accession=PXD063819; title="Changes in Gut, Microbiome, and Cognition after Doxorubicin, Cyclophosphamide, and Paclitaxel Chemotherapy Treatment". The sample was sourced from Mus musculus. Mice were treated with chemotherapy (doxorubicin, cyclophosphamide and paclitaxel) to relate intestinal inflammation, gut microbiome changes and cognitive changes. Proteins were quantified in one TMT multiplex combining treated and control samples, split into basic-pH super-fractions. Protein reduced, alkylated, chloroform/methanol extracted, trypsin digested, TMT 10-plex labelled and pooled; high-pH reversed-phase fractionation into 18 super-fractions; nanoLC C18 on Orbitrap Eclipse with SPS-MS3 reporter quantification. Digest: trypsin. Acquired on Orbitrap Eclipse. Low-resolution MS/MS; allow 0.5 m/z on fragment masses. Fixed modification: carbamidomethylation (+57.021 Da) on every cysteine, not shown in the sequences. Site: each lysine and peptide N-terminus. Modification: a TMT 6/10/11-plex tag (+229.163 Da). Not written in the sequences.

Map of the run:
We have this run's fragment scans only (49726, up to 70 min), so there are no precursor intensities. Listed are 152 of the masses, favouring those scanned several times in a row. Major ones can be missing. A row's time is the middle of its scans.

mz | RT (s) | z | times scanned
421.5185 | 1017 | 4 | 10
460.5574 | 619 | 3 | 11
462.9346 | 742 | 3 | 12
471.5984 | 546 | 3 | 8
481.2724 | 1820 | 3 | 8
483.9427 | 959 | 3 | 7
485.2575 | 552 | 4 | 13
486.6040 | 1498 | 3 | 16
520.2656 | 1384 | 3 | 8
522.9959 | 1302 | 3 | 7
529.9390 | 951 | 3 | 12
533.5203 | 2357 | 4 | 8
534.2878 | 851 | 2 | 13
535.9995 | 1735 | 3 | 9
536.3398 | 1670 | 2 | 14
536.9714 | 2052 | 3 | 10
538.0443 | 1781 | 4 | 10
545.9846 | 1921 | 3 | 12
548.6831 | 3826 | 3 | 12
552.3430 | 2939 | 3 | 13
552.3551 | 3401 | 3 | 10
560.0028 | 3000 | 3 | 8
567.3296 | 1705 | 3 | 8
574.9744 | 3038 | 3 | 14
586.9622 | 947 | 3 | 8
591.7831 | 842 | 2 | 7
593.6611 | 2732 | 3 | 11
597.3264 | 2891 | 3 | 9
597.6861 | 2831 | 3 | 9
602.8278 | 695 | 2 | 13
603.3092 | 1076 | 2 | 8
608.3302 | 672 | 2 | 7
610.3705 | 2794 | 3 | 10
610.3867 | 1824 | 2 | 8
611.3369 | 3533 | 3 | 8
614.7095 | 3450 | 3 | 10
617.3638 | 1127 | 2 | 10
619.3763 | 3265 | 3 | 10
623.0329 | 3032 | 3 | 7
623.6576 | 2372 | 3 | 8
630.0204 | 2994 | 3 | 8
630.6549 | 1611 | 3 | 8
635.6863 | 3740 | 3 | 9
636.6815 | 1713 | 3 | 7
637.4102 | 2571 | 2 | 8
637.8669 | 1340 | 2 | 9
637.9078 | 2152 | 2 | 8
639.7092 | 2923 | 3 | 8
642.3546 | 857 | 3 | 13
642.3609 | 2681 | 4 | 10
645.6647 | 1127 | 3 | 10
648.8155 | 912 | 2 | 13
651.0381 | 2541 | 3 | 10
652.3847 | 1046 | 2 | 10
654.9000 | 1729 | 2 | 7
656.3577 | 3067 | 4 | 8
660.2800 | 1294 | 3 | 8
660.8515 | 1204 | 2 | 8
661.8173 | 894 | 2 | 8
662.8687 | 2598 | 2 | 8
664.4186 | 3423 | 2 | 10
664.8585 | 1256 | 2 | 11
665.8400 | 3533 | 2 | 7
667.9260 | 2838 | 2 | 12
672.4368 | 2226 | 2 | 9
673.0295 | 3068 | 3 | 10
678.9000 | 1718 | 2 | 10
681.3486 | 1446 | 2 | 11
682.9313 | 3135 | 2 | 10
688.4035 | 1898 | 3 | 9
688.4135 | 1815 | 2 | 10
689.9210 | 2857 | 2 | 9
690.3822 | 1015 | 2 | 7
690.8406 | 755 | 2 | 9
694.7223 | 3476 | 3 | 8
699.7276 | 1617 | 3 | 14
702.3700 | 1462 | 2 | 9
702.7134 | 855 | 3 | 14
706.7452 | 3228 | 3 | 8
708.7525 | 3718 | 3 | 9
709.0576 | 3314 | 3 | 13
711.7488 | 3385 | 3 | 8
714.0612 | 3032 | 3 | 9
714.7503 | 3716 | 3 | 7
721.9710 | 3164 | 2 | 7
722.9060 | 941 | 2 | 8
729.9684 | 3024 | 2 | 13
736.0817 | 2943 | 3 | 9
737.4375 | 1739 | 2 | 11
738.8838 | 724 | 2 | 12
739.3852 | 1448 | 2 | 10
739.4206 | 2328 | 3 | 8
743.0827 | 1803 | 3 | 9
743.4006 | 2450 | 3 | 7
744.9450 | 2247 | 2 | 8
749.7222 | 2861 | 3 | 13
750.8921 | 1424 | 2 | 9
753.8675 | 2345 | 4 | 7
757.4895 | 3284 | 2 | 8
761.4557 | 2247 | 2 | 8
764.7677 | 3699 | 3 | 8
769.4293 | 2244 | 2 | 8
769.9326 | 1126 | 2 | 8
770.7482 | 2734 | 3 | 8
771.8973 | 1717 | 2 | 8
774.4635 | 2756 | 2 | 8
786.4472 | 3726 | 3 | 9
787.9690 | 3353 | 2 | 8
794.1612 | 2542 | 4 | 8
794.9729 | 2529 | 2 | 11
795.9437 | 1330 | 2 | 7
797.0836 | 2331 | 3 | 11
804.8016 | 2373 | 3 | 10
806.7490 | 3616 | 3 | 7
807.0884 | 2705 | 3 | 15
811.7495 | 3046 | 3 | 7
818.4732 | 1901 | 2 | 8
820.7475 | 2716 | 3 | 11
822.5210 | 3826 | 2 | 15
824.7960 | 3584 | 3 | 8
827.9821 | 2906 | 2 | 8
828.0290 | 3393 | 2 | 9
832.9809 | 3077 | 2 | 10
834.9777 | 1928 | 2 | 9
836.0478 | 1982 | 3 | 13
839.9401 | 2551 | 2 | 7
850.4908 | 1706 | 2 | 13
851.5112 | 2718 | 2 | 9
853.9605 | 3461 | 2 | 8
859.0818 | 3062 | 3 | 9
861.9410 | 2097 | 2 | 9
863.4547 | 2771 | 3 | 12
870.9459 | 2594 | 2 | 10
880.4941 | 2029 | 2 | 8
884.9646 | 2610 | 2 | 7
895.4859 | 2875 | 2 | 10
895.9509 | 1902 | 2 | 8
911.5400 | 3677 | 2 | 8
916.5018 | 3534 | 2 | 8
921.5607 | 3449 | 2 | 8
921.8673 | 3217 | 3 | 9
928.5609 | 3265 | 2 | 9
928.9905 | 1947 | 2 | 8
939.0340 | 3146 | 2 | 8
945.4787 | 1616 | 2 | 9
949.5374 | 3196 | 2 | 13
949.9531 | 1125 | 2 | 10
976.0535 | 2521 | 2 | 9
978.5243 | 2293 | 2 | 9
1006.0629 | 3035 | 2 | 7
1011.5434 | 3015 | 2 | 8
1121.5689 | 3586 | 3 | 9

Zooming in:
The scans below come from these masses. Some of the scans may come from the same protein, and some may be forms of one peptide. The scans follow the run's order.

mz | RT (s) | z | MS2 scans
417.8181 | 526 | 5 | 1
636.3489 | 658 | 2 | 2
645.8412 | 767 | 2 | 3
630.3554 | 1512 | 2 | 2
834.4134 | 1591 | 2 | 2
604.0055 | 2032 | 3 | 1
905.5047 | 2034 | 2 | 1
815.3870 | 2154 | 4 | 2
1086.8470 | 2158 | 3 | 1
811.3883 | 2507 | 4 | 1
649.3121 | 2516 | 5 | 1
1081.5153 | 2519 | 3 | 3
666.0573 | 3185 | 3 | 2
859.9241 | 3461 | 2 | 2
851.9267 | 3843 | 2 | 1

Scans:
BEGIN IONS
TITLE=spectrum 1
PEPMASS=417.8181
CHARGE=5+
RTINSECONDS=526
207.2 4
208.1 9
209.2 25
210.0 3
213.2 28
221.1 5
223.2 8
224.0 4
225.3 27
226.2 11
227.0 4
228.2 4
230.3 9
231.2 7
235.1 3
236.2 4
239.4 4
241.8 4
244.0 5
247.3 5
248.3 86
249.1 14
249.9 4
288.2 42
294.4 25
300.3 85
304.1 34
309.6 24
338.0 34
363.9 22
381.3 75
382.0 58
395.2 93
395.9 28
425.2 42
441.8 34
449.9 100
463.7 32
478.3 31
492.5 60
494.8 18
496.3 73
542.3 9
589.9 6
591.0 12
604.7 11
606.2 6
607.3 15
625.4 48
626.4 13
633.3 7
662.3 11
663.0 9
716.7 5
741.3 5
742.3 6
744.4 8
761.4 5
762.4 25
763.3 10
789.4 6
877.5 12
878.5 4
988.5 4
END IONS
Explained peaks:
625.4: y5
762.4: y6
382.0: y6++
662.3: b10++
607.3: y5-H2O
744.4: y6-H2O
626.4: y5 M+1
763.3: y6 M+1
Interpretation: VIAGQFFGHHHTDSFR (highly likely, 85%)

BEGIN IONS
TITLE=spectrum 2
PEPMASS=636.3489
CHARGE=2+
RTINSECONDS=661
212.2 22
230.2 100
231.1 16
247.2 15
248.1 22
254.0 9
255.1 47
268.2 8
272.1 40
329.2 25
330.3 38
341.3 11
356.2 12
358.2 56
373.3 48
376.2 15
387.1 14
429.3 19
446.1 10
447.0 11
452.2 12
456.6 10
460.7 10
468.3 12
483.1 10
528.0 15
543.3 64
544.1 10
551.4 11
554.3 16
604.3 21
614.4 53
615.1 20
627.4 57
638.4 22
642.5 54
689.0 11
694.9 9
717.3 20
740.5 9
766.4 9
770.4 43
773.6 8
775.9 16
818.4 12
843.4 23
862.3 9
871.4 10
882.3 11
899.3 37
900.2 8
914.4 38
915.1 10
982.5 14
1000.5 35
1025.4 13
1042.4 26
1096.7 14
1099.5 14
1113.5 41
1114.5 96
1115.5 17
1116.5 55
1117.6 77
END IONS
Explained peaks:
272.1: y2
373.3: y3
843.4: y7
914.4: y8
358.2: b1
429.3: b2
543.3: b3
642.5: b4
770.4: b5
899.3: b6
1000.5: b7
255.1: y2-NH3
982.5: b7-H2O
330.3: a1
356.2: y3-NH3 or y6-H2O++
627.4: p-H2O++
544.1: b3 M+1
900.2: b6 M+1
Interpretation: QANVQETPR (almost certain, 99%)

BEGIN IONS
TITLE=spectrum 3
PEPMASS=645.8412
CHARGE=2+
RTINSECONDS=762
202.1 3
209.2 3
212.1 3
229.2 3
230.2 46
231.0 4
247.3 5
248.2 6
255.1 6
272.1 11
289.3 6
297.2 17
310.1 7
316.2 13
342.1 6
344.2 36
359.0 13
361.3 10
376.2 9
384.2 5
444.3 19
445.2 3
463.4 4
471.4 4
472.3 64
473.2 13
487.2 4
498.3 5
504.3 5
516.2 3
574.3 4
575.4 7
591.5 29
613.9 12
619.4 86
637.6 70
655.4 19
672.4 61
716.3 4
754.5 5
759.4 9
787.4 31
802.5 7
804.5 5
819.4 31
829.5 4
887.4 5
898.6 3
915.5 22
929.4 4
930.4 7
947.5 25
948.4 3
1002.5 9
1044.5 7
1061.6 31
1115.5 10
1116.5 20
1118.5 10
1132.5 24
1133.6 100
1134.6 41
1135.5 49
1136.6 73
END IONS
Explained peaks:
289.3: y2
376.2: y3
504.3: y4
575.4: y5
672.4: y6
819.4: y7
947.5: y8
344.2: b1
472.3: b2
619.4: b3
716.3: b4
787.4: b5
915.5: b6
1002.5: b7
1116.5: b8
272.1: y2-NH3
487.2: y4-NH3
655.4: y6-NH3
802.5: y7-NH3
929.4: y8-H2O
930.4: y8-NH3
898.6: b6-NH3
316.2: a1
444.3: a2
591.5: a3
759.4: a5
473.2: b2 M+1
948.4: y8 M+1
Interpretation: NQFPAQSNR (almost certain, 99%)

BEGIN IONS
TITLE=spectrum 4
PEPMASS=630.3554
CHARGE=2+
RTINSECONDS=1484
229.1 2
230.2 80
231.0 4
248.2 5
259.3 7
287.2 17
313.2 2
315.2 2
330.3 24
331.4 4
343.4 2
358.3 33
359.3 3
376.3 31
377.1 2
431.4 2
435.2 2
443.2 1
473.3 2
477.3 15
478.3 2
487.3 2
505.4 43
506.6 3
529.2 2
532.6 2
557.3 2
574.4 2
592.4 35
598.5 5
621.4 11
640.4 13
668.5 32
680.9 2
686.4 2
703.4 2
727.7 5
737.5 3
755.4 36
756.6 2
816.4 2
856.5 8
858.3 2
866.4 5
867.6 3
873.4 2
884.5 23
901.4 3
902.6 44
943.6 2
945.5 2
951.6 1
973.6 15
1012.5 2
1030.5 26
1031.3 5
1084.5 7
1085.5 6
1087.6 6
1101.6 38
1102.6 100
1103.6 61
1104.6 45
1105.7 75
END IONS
Explained peaks:
376.3: y1
592.4: y3
755.4: y4
902.6: y5
973.6: y6
287.2: b1
358.3: b2
668.5: b4
884.5: b6
574.4: y3-H2O
866.4: b6-H2O
259.3: a1
330.3: a2
477.3: a3
640.4: a4
856.5: a6
505.4: y2 or b3
621.4: p-H2O++
756.6: y4 M+1
867.6: b6-H2O M+1
Interpretation: GAFYSEK (almost certain, 99%)

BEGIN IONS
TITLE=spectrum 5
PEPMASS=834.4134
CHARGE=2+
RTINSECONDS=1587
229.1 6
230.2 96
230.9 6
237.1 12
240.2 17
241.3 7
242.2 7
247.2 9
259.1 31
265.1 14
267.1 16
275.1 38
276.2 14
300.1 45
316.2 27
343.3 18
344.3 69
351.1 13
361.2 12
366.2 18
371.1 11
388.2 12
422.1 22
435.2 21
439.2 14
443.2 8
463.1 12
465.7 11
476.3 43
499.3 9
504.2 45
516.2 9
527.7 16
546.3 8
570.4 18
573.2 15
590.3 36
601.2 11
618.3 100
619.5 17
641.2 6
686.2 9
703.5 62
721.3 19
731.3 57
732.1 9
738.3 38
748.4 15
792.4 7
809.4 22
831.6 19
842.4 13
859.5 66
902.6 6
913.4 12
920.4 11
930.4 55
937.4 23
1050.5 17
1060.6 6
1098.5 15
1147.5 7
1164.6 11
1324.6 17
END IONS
Explained peaks:
276.2: y2
439.2: y3
641.2: y5
738.3: y6
809.4: y7
937.4: y8
1050.5: y9
1164.6: y10
1324.6: y11
344.3: b1
504.2: b2
618.3: b3
731.3: b4
859.5: b5
930.4: b6
1098.5: b8
259.1: y2-NH3
721.3: y6-NH3
792.4: y7-NH3
920.4: y8-NH3
1147.5: y10-NH3
601.2: b3-NH3
842.4: b5-NH3
913.4: b6-NH3
316.2: a1
476.3: a2
590.3: a3
902.6: a6
732.1: b4 M+1
Interpretation: NCNIQAPAMYTR (almost certain, 99%)

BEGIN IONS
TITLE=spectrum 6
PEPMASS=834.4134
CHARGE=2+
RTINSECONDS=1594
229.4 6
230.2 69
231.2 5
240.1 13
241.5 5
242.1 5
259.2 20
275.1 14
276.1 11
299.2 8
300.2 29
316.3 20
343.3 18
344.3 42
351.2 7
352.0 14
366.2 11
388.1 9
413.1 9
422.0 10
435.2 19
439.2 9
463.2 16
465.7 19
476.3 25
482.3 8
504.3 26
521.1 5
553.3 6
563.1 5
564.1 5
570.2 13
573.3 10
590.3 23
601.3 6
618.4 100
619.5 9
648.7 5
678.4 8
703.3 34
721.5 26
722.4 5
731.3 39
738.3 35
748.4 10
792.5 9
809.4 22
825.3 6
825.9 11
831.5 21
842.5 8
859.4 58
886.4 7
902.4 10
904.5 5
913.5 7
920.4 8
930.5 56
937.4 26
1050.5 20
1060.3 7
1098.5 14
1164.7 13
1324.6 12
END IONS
Same precursor as scan 5 and at about the same time. Recurring here: scan 5's b8, y2, y3, y6, y7, y8, y9 and y11.
Explained peaks:
276.1: y2
439.2: y3
570.2: y4
738.3: y6
809.4: y7
937.4: y8
1050.5: y9
1324.6: y11
344.3: b1
504.3: b2
618.4: b3
731.3: b4
859.4: b5
930.5: b6
1098.5: b8
259.2: y2-NH3
553.3: y4-NH3
920.4: y8-NH3
601.3: b3-NH3
842.5: b5-NH3
913.5: b6-NH3
316.3: a1
476.3: a2
590.3: a3
703.3: a4
831.5: a5
902.4: a6
825.3: p-H2O++
619.5: b3 M+1
Interpretation: NCNIQAPAMYTR (almost certain, 99%)

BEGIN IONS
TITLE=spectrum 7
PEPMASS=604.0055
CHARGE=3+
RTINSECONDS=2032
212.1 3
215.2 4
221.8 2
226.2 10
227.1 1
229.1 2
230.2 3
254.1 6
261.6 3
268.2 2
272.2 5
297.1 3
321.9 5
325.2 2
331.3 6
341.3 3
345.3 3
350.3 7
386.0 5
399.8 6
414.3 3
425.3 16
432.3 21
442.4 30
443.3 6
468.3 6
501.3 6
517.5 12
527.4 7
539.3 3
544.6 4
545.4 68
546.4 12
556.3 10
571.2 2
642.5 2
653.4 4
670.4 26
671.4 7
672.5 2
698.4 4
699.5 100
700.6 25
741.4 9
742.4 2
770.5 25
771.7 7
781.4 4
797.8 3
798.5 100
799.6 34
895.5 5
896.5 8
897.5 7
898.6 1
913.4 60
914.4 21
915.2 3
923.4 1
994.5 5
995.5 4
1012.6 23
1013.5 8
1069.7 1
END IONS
Explained peaks:
345.3: y3
442.4: y4
556.3: y5
670.4: y6
741.4: y7
913.4: y9
331.3: b1
432.3: b2
545.4: b3
642.5: b4
699.5: b5
1069.7: b9
425.3: y4-NH3
539.3: y5-NH3
653.4: y6-NH3
895.5: y9-H2O
896.5: y9-NH3
414.3: b2-H2O
527.4: b3-H2O
770.5: a6
798.5: y8 or b6
1012.6: y10 or b8
443.3: y4 M+1
546.4: b3 M+1
700.6: b5 M+1
742.4: y7 M+1
914.4: y9 M+1
Interpretation: TTLPGVVDGANNPGIR (almost certain, 99%)

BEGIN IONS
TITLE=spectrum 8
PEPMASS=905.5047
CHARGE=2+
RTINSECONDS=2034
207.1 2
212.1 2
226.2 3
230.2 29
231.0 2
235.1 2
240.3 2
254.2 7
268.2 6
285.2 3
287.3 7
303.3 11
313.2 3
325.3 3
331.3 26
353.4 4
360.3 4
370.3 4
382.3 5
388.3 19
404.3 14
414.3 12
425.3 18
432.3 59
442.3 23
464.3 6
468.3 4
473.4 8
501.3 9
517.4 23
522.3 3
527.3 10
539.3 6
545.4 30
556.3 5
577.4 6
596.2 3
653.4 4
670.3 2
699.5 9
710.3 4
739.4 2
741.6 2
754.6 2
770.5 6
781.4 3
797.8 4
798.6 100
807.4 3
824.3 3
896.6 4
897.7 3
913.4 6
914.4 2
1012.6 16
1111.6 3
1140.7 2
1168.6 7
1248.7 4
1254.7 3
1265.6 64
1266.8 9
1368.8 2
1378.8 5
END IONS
The same neutral mass as scan 7, in a different charge state and at about the same time. Shared peaks include that scan's b1, b2, b3, b5, y4, y5, y7 and y9.
Explained peaks:
442.3: y4
556.3: y5
741.6: y7
913.4: y9
1012.6: y10
1111.6: y11
1168.6: y12
1265.6: y13
1378.8: y14
331.3: b1
432.3: b2
545.4: b3
699.5: b5
1140.7: b10
1254.7: b11
1368.8: b12
425.3: y4-NH3
539.3: y5-NH3
653.4: y6-NH3
1248.7: y13-NH3
414.3: b2-H2O
527.3: b3-H2O
303.3: a1
404.3: a2
517.4: a3
770.5: a6
798.6: b6 or y8
914.4: y9 M+1
1266.8: y13 M+1
Interpretation: TTLPGVVDGANNPGIR (almost certain, 99%)

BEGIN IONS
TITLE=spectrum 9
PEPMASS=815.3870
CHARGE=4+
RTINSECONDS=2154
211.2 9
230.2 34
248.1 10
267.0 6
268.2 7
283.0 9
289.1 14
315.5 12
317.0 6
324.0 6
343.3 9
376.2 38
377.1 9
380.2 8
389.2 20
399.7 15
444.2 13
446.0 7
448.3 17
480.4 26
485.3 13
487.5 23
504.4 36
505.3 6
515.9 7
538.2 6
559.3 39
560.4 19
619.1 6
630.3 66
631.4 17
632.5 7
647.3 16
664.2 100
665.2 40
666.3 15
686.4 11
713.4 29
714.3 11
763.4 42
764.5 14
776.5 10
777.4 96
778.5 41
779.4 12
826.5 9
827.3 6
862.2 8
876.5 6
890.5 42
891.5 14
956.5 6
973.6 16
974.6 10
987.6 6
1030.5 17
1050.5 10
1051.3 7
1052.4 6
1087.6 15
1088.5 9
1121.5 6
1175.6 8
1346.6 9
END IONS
Explained peaks:
376.2: y1
504.4: y2
664.2: y3
763.4: y4
876.5: y5
973.6: y6
487.5: y6++
1030.5: y7
515.9: y7++
1087.6: y8
1346.6: y11
343.3: b1
444.2: b2
559.3: b3
630.3: b4
777.4: b5
389.2: b5++
890.5: b6
1050.5: b7
1121.5: b8
647.3: y3-NH3
956.5: y6-NH3
377.1: y1 M+1
505.3: y2 M+1
560.4: b3 M+1
631.4: b4 M+1
665.2: y3 M+1
764.5: y4 M+1
778.5: b5 M+1
891.5: b6 M+1
974.6: y6 M+1
1051.3: b7 M+1
1088.5: y8 M+1
Interpretation: ITDAM(ox)ICAGGSGASSCQGDSGGPLVCQK (almost certain, 99%)

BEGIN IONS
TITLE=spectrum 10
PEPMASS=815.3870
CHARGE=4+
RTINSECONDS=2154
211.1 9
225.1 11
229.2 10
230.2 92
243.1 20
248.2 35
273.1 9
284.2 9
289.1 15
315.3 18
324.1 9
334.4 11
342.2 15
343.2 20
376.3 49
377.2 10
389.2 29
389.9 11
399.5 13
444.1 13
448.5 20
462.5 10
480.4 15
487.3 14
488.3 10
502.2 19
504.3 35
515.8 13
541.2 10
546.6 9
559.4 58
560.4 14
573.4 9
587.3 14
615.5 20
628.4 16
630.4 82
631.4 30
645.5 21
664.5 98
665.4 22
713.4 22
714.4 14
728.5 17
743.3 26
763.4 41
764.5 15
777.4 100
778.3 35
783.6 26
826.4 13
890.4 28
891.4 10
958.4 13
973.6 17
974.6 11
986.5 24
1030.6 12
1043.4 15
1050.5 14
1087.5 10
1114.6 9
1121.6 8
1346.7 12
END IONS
Same precursor as scan 9 and at about the same time. The peaks in common include scan 9's y2, y3, y4, y6, y7, y7++, y8 and y11.
Explained peaks:
376.3: y1
504.3: y2
664.5: y3
763.4: y4
973.6: y6
1030.6: y7
515.8: y7++
1087.5: y8
645.5: y10++
1346.7: y11
343.2: b1
559.4: b3
630.4: b4
777.4: b5
890.4: b6
1050.5: b7
1121.6: b8
315.3: a1
487.3: y2-NH3 or y6++
377.2: y1 M+1
560.4: b3 M+1
631.4: b4 M+1
665.4: y3 M+1
764.5: y4 M+1
778.3: b5 M+1
891.4: b6 M+1
974.6: y6 M+1
Interpretation: ITDAM(ox)ICAGGSGASSCQGDSGGPLVCQK (almost certain, 99%)

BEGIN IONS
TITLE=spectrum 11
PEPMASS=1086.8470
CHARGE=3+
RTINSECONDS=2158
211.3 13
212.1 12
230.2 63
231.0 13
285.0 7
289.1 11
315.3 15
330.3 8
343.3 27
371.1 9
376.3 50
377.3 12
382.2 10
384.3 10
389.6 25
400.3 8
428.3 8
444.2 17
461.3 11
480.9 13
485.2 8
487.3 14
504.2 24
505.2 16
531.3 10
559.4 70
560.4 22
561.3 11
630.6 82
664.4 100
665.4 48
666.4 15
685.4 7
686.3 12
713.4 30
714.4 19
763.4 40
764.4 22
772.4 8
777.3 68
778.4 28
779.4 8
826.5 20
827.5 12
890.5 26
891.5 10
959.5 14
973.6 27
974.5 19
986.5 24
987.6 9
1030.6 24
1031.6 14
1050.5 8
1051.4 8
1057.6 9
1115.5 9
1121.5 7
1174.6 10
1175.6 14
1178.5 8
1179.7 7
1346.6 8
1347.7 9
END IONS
The same neutral mass as scan 9, at another charge and at about the same time. Shared peaks include scan 9's b7, b8, y1, y2, y3, y4, y6 and y7.
Explained peaks:
376.3: y1
504.2: y2
664.4: y3
763.4: y4
973.6: y6
1030.6: y7
1174.6: y9
343.3: b1
444.2: b2
559.4: b3
777.3: b5
890.5: b6
1050.5: b7
1121.5: b8
1178.5: b9
315.3: a1
531.3: a3
487.3: y2-NH3 or y6++
377.3: y1 M+1
560.4: b3 M+1
665.4: y3 M+1
764.4: y4 M+1
778.4: b5 M+1
891.5: b6 M+1
974.5: y6 M+1
1031.6: y7 M+1
1179.7: b9 M+1
Interpretation: ITDAM(ox)ICAGGSGASSCQGDSGGPLVCQK (almost certain, 99%)

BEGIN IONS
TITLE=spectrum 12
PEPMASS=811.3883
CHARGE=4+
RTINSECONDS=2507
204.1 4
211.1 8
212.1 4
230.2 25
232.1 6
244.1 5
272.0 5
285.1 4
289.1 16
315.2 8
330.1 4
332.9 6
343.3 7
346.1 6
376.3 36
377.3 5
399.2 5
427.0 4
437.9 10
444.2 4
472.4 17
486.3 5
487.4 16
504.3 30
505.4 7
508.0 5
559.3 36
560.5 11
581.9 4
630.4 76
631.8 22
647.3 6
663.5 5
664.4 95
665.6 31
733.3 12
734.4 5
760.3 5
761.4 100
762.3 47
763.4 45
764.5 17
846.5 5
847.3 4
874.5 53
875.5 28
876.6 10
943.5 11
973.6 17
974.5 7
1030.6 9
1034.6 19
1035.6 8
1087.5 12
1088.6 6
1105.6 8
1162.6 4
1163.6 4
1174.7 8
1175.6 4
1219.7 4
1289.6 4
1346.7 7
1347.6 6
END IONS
Against scan 9, this peptide measures about 15.99 Da lighter. Recurring here: that scan's y1, y2, y3, y4, y5, y6, y7 and y11. Moved by the same mass: scan 9's b6 to 874.5, b7 to 1034.6, b8 to 1105.6.
Explained peaks:
376.3: y1
504.3: y2
664.4: y3
332.9: y3++
763.4: y4
876.6: y5
973.6: y6
1030.6: y7
1174.7: y9
1289.6: y10
1346.7: y11
343.3: b1
444.2: b2
559.3: b3
630.4: b4
874.5: b6
437.9: b6++
1034.6: b7
1105.6: b8
1162.6: b9
1219.7: b10
486.3: y2-H2O
647.3: y3-NH3
315.2: a1
733.3: a5
846.5: a6
487.4: y6++ or y2-NH3
761.4: b5 or b14++
1087.5: y8 or b8-H2O
377.3: y1 M+1
505.4: y2 M+1
560.5: b3 M+1
764.5: y4 M+1
875.5: b6 M+1
974.5: y6 M+1
1035.6: b7 M+1
1163.6: b9 M+1
1175.6: y9 M+1
1347.6: y11 M+1
Interpretation: ITDAMICAGGSGASSCQGDSGGPLVCQK (almost certain, 99%)

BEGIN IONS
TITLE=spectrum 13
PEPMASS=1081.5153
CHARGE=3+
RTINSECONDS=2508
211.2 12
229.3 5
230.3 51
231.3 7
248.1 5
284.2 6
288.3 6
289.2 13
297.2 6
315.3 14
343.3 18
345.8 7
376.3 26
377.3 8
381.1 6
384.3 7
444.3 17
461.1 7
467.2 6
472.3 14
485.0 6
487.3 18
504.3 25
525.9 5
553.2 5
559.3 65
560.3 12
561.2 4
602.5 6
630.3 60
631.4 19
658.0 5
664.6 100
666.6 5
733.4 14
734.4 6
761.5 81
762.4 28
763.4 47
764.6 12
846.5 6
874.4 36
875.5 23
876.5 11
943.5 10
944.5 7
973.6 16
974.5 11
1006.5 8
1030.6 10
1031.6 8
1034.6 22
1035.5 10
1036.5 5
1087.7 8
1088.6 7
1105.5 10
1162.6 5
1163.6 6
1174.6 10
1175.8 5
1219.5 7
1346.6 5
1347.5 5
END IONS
Same neutral mass as scan 12, at another charge and at about the same time. Shared peaks include scan 12's y1, y2, y3, y4, y6, y7, y9 and y11.
Explained peaks:
376.3: y1
504.3: y2
664.6: y3
763.4: y4
973.6: y6
1030.6: y7
1087.7: y8
1174.6: y9
1346.6: y11
343.3: b1
444.3: b2
559.3: b3
630.3: b4
874.4: b6
1034.6: b7
1162.6: b9
1219.5: b10
315.3: a1
733.4: a5
846.5: a6
1006.5: a7
487.3: y2-NH3 or y6++
761.5: b14++ or b5
1105.5: b8 or y21++
377.3: y1 M+1
560.3: b3 M+1
631.4: b4 M+1
764.6: y4 M+1
875.5: b6 M+1
974.5: y6 M+1
1031.6: y7 M+1
1035.5: b7 M+1
1175.8: y9 M+1
Interpretation: ITDAMICAGGSGASSCQGDSGGPLVCQK (almost certain, 99%)

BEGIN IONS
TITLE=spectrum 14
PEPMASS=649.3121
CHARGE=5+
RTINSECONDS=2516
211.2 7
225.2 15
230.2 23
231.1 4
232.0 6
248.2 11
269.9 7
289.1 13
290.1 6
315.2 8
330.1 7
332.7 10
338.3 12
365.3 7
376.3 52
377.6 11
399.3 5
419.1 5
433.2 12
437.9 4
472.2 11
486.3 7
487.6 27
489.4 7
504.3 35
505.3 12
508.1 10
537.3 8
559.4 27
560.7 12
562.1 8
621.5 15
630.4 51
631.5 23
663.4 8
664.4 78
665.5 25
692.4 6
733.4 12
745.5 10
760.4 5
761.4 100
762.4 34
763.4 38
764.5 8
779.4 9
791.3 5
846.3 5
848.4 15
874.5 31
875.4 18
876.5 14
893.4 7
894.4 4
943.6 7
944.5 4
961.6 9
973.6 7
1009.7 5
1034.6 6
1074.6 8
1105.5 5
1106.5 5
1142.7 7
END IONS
The same neutral mass as scan 12, in a different charge state and at about the same time. The peaks in common include scan 12's b7, y1, y2, y3, y3++, y4, y5 and y6.
Explained peaks:
376.3: y1
504.3: y2
664.4: y3
332.7: y3++
763.4: y4
876.5: y5
973.6: y6
559.4: b3
630.4: b4
874.5: b6
1034.6: b7
486.3: y2-H2O
745.5: y4-H2O
315.2: a1
733.4: a5
761.4: b5 or b14++
505.3: y2 M+1
631.5: b4 M+1
665.5: y3 M+1
764.5: y4 M+1
875.4: b6 M+1
Interpretation: ITDAMICAGGSGASSCQGDSGGPLVCQK (highly likely, 90%)

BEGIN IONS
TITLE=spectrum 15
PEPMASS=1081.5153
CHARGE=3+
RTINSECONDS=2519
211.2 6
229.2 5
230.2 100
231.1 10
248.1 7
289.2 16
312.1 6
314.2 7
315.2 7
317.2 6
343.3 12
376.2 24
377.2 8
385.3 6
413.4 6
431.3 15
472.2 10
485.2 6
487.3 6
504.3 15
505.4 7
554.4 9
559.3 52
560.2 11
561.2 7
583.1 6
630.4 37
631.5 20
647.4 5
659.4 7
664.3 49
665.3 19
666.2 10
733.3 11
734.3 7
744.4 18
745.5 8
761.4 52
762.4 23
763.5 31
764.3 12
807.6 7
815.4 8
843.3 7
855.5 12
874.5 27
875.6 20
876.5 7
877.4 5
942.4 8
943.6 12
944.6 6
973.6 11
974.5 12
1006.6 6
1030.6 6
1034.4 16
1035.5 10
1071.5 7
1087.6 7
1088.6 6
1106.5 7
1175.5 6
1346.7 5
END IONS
Same precursor as scan 13 and at about the same time. Recurring here: that scan's y1, y2, y3, y4, y6, y7, y8 and y11.
Explained peaks:
376.2: y1
504.3: y2
664.3: y3
763.5: y4
973.6: y6
1030.6: y7
1087.6: y8
1346.7: y11
343.3: b1
559.3: b3
630.4: b4
874.5: b6
1034.4: b7
647.4: y3-NH3
744.4: b5-NH3
315.2: a1
733.3: a5
761.4: b5 or b14++
377.2: y1 M+1
560.2: b3 M+1
631.5: b4 M+1
665.3: y3 M+1
764.3: y4 M+1
1035.5: b7 M+1
Interpretation: ITDAMICAGGSGASSCQGDSGGPLVCQK (almost certain, 99%)

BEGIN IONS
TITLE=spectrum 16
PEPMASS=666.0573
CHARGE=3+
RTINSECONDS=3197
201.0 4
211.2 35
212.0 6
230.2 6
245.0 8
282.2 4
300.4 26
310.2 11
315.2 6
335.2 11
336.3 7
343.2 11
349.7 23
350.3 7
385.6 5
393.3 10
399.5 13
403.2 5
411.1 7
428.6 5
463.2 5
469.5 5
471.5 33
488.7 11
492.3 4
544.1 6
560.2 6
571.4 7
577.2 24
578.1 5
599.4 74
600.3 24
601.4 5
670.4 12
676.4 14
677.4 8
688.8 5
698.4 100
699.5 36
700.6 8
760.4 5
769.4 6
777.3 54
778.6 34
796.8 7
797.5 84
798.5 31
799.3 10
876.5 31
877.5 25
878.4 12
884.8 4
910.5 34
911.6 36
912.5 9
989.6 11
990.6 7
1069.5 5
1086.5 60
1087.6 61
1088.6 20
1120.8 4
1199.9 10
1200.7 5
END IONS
Explained peaks:
335.2: y2
463.2: y3
577.2: y4
676.4: y5
777.3: y6
876.5: y7
1086.5: y9
343.2: b1
599.4: b3
300.4: b3++
698.4: b4
349.7: b4++
797.5: b5
399.5: b5++
910.5: b6
1120.8: b8
911.6: b14++
560.2: y4-NH3
760.4: y6-NH3
1069.5: y9-NH3
315.2: a1
571.4: a3
670.4: a4
989.6: y8 or b7-H2O
578.1: y4 M+1
677.4: y5 M+1
798.5: b5 M+1
Interpretation: LQQVVLPLVTVNQCR (almost certain, 99%)

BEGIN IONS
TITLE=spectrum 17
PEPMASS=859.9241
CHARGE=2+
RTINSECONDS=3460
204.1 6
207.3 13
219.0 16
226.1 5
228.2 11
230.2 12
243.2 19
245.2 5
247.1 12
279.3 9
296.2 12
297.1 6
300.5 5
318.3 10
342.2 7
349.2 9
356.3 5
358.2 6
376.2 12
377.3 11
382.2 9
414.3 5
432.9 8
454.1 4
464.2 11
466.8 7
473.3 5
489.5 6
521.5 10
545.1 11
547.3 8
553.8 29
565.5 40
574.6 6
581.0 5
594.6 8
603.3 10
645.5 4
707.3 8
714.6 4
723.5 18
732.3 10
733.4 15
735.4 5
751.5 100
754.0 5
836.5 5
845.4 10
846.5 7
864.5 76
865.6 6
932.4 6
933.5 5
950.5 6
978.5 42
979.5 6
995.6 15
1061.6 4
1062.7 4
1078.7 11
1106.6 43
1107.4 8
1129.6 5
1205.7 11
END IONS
Explained peaks:
296.2: y2
377.3: b1
464.2: b2
565.5: b3
751.5: b4
864.5: b5
978.5: b6
1106.6: b7
1205.7: b8
547.3: b3-H2O
733.4: b4-H2O
723.5: a4
836.5: a5
1078.7: a7
349.2: y3-H2O or a1
865.6: b5 M+1
979.5: b6 M+1
1107.4: b7 M+1
Interpretation: FSTWINQVM(ox)AYN (almost certain, 99%)

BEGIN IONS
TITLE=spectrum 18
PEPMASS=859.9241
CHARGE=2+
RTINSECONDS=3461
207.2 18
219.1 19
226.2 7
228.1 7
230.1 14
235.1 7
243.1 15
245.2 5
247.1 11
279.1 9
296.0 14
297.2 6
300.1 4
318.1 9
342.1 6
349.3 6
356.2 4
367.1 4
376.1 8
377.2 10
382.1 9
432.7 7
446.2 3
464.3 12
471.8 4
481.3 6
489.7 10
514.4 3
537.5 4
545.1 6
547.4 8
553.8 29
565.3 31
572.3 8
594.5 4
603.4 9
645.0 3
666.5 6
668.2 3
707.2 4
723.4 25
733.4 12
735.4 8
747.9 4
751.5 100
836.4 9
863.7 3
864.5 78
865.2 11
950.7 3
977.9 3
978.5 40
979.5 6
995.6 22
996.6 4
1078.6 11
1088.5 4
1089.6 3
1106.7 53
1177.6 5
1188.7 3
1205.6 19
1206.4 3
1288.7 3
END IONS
The same precursor as scan 17 and at about the same time. Shared peaks include scan 17's b2, b3, b4, b5, b6, b7, b8 and y2.
Explained peaks:
296.0: y2
367.1: y3
377.2: b1
464.3: b2
565.3: b3
751.5: b4
864.5: b5
978.5: b6
1106.7: b7
1205.6: b8
279.1: y2-NH3
446.2: b2-H2O
547.4: b3-H2O
733.4: b4-H2O
1088.5: b7-H2O
1188.7: b8-NH3
349.3: a1
723.4: a4
836.4: a5
1078.6: a7
1177.6: a8
979.5: b6 M+1
1206.4: b8 M+1
Interpretation: FSTWINQVM(ox)AYN (almost certain, 99%)

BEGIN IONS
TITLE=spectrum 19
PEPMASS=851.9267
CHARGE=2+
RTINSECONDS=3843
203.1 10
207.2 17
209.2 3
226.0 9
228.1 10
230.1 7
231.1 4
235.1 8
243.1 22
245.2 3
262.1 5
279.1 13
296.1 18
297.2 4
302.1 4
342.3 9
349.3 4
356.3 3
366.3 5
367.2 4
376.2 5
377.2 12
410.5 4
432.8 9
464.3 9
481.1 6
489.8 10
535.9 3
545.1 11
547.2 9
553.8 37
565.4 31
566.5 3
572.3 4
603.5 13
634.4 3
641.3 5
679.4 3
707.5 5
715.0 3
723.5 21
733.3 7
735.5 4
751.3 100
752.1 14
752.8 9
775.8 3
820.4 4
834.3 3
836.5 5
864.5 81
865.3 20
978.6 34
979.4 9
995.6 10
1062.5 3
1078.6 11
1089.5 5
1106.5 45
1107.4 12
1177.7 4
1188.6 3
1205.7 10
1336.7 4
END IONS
Relative to scan 17, the neutral mass is about 15.99 Da lighter. The peaks in common include scan 17's b2, b3, b4, b5, b6, b7, b8 and y2.
Explained peaks:
296.1: y2
367.2: y3
377.2: b1
464.3: b2
565.4: b3
751.3: b4
864.5: b5
978.6: b6
1106.5: b7
1205.7: b8
1336.7: b9
279.1: y2-NH3
481.1: y4-NH3
547.2: b3-H2O
733.3: b4-H2O
1089.5: b7-NH3
1188.6: b8-NH3
723.5: a4
836.5: a5
1078.6: a7
1177.7: a8
566.5: b3 M+1
979.4: b6 M+1
1107.4: b7 M+1
Interpretation: FSTWINQVMAYN (almost certain, 99%)

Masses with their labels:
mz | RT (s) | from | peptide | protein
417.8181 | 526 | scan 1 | VIAGQFFGHHHTDSFR | Smpdl3b
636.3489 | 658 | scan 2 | QANVQETPR | Smpdl3b
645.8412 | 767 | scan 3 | NQFPAQSNR | Smpdl3b
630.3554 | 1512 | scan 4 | GAFYSEK | Smpdl3b
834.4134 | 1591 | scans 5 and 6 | NCNIQAPAMYTR | Ctrl
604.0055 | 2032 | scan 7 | TTLPGVVDGANNPGIR | Smpdl3b
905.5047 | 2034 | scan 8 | TTLPGVVDGANNPGIR | Smpdl3b
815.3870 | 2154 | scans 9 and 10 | ITDAM(ox)ICAGGSGASSCQGDSGGPLVCQK | Ctrl
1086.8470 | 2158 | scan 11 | ITDAM(ox)ICAGGSGASSCQGDSGGPLVCQK | Ctrl
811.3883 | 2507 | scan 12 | ITDAMICAGGSGASSCQGDSGGPLVCQK | Ctrl
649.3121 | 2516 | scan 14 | ITDAMICAGGSGASSCQGDSGGPLVCQK | Ctrl
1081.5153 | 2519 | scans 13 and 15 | ITDAMICAGGSGASSCQGDSGGPLVCQK | Ctrl
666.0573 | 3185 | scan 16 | LQQVVLPLVTVNQCR | Ctrl
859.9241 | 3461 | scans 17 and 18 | FSTWINQVM(ox)AYN | Ctrl
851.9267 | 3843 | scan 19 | FSTWINQVMAYN | Ctrl

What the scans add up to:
- Scans 1, 2, 3, 4, 7 and 8: 5 peptides of Acid sphingomyelinase-like phosphodiesterase 3b (Smpdl3b, P58242). These scans cover residues 141-149, 173-179, 269-284, 308-323 and 346-354 of its 456 residues.
- Scans 5, 6, 9, 10, 11, 12, 13, 14, 15, 16, 17, 18 and 19: 4 peptides of Chymopasin (Ctrl, Q9ER05). These scans cover residues 174-188, 195-222, 238-249 and 253-264 of its 264 residues.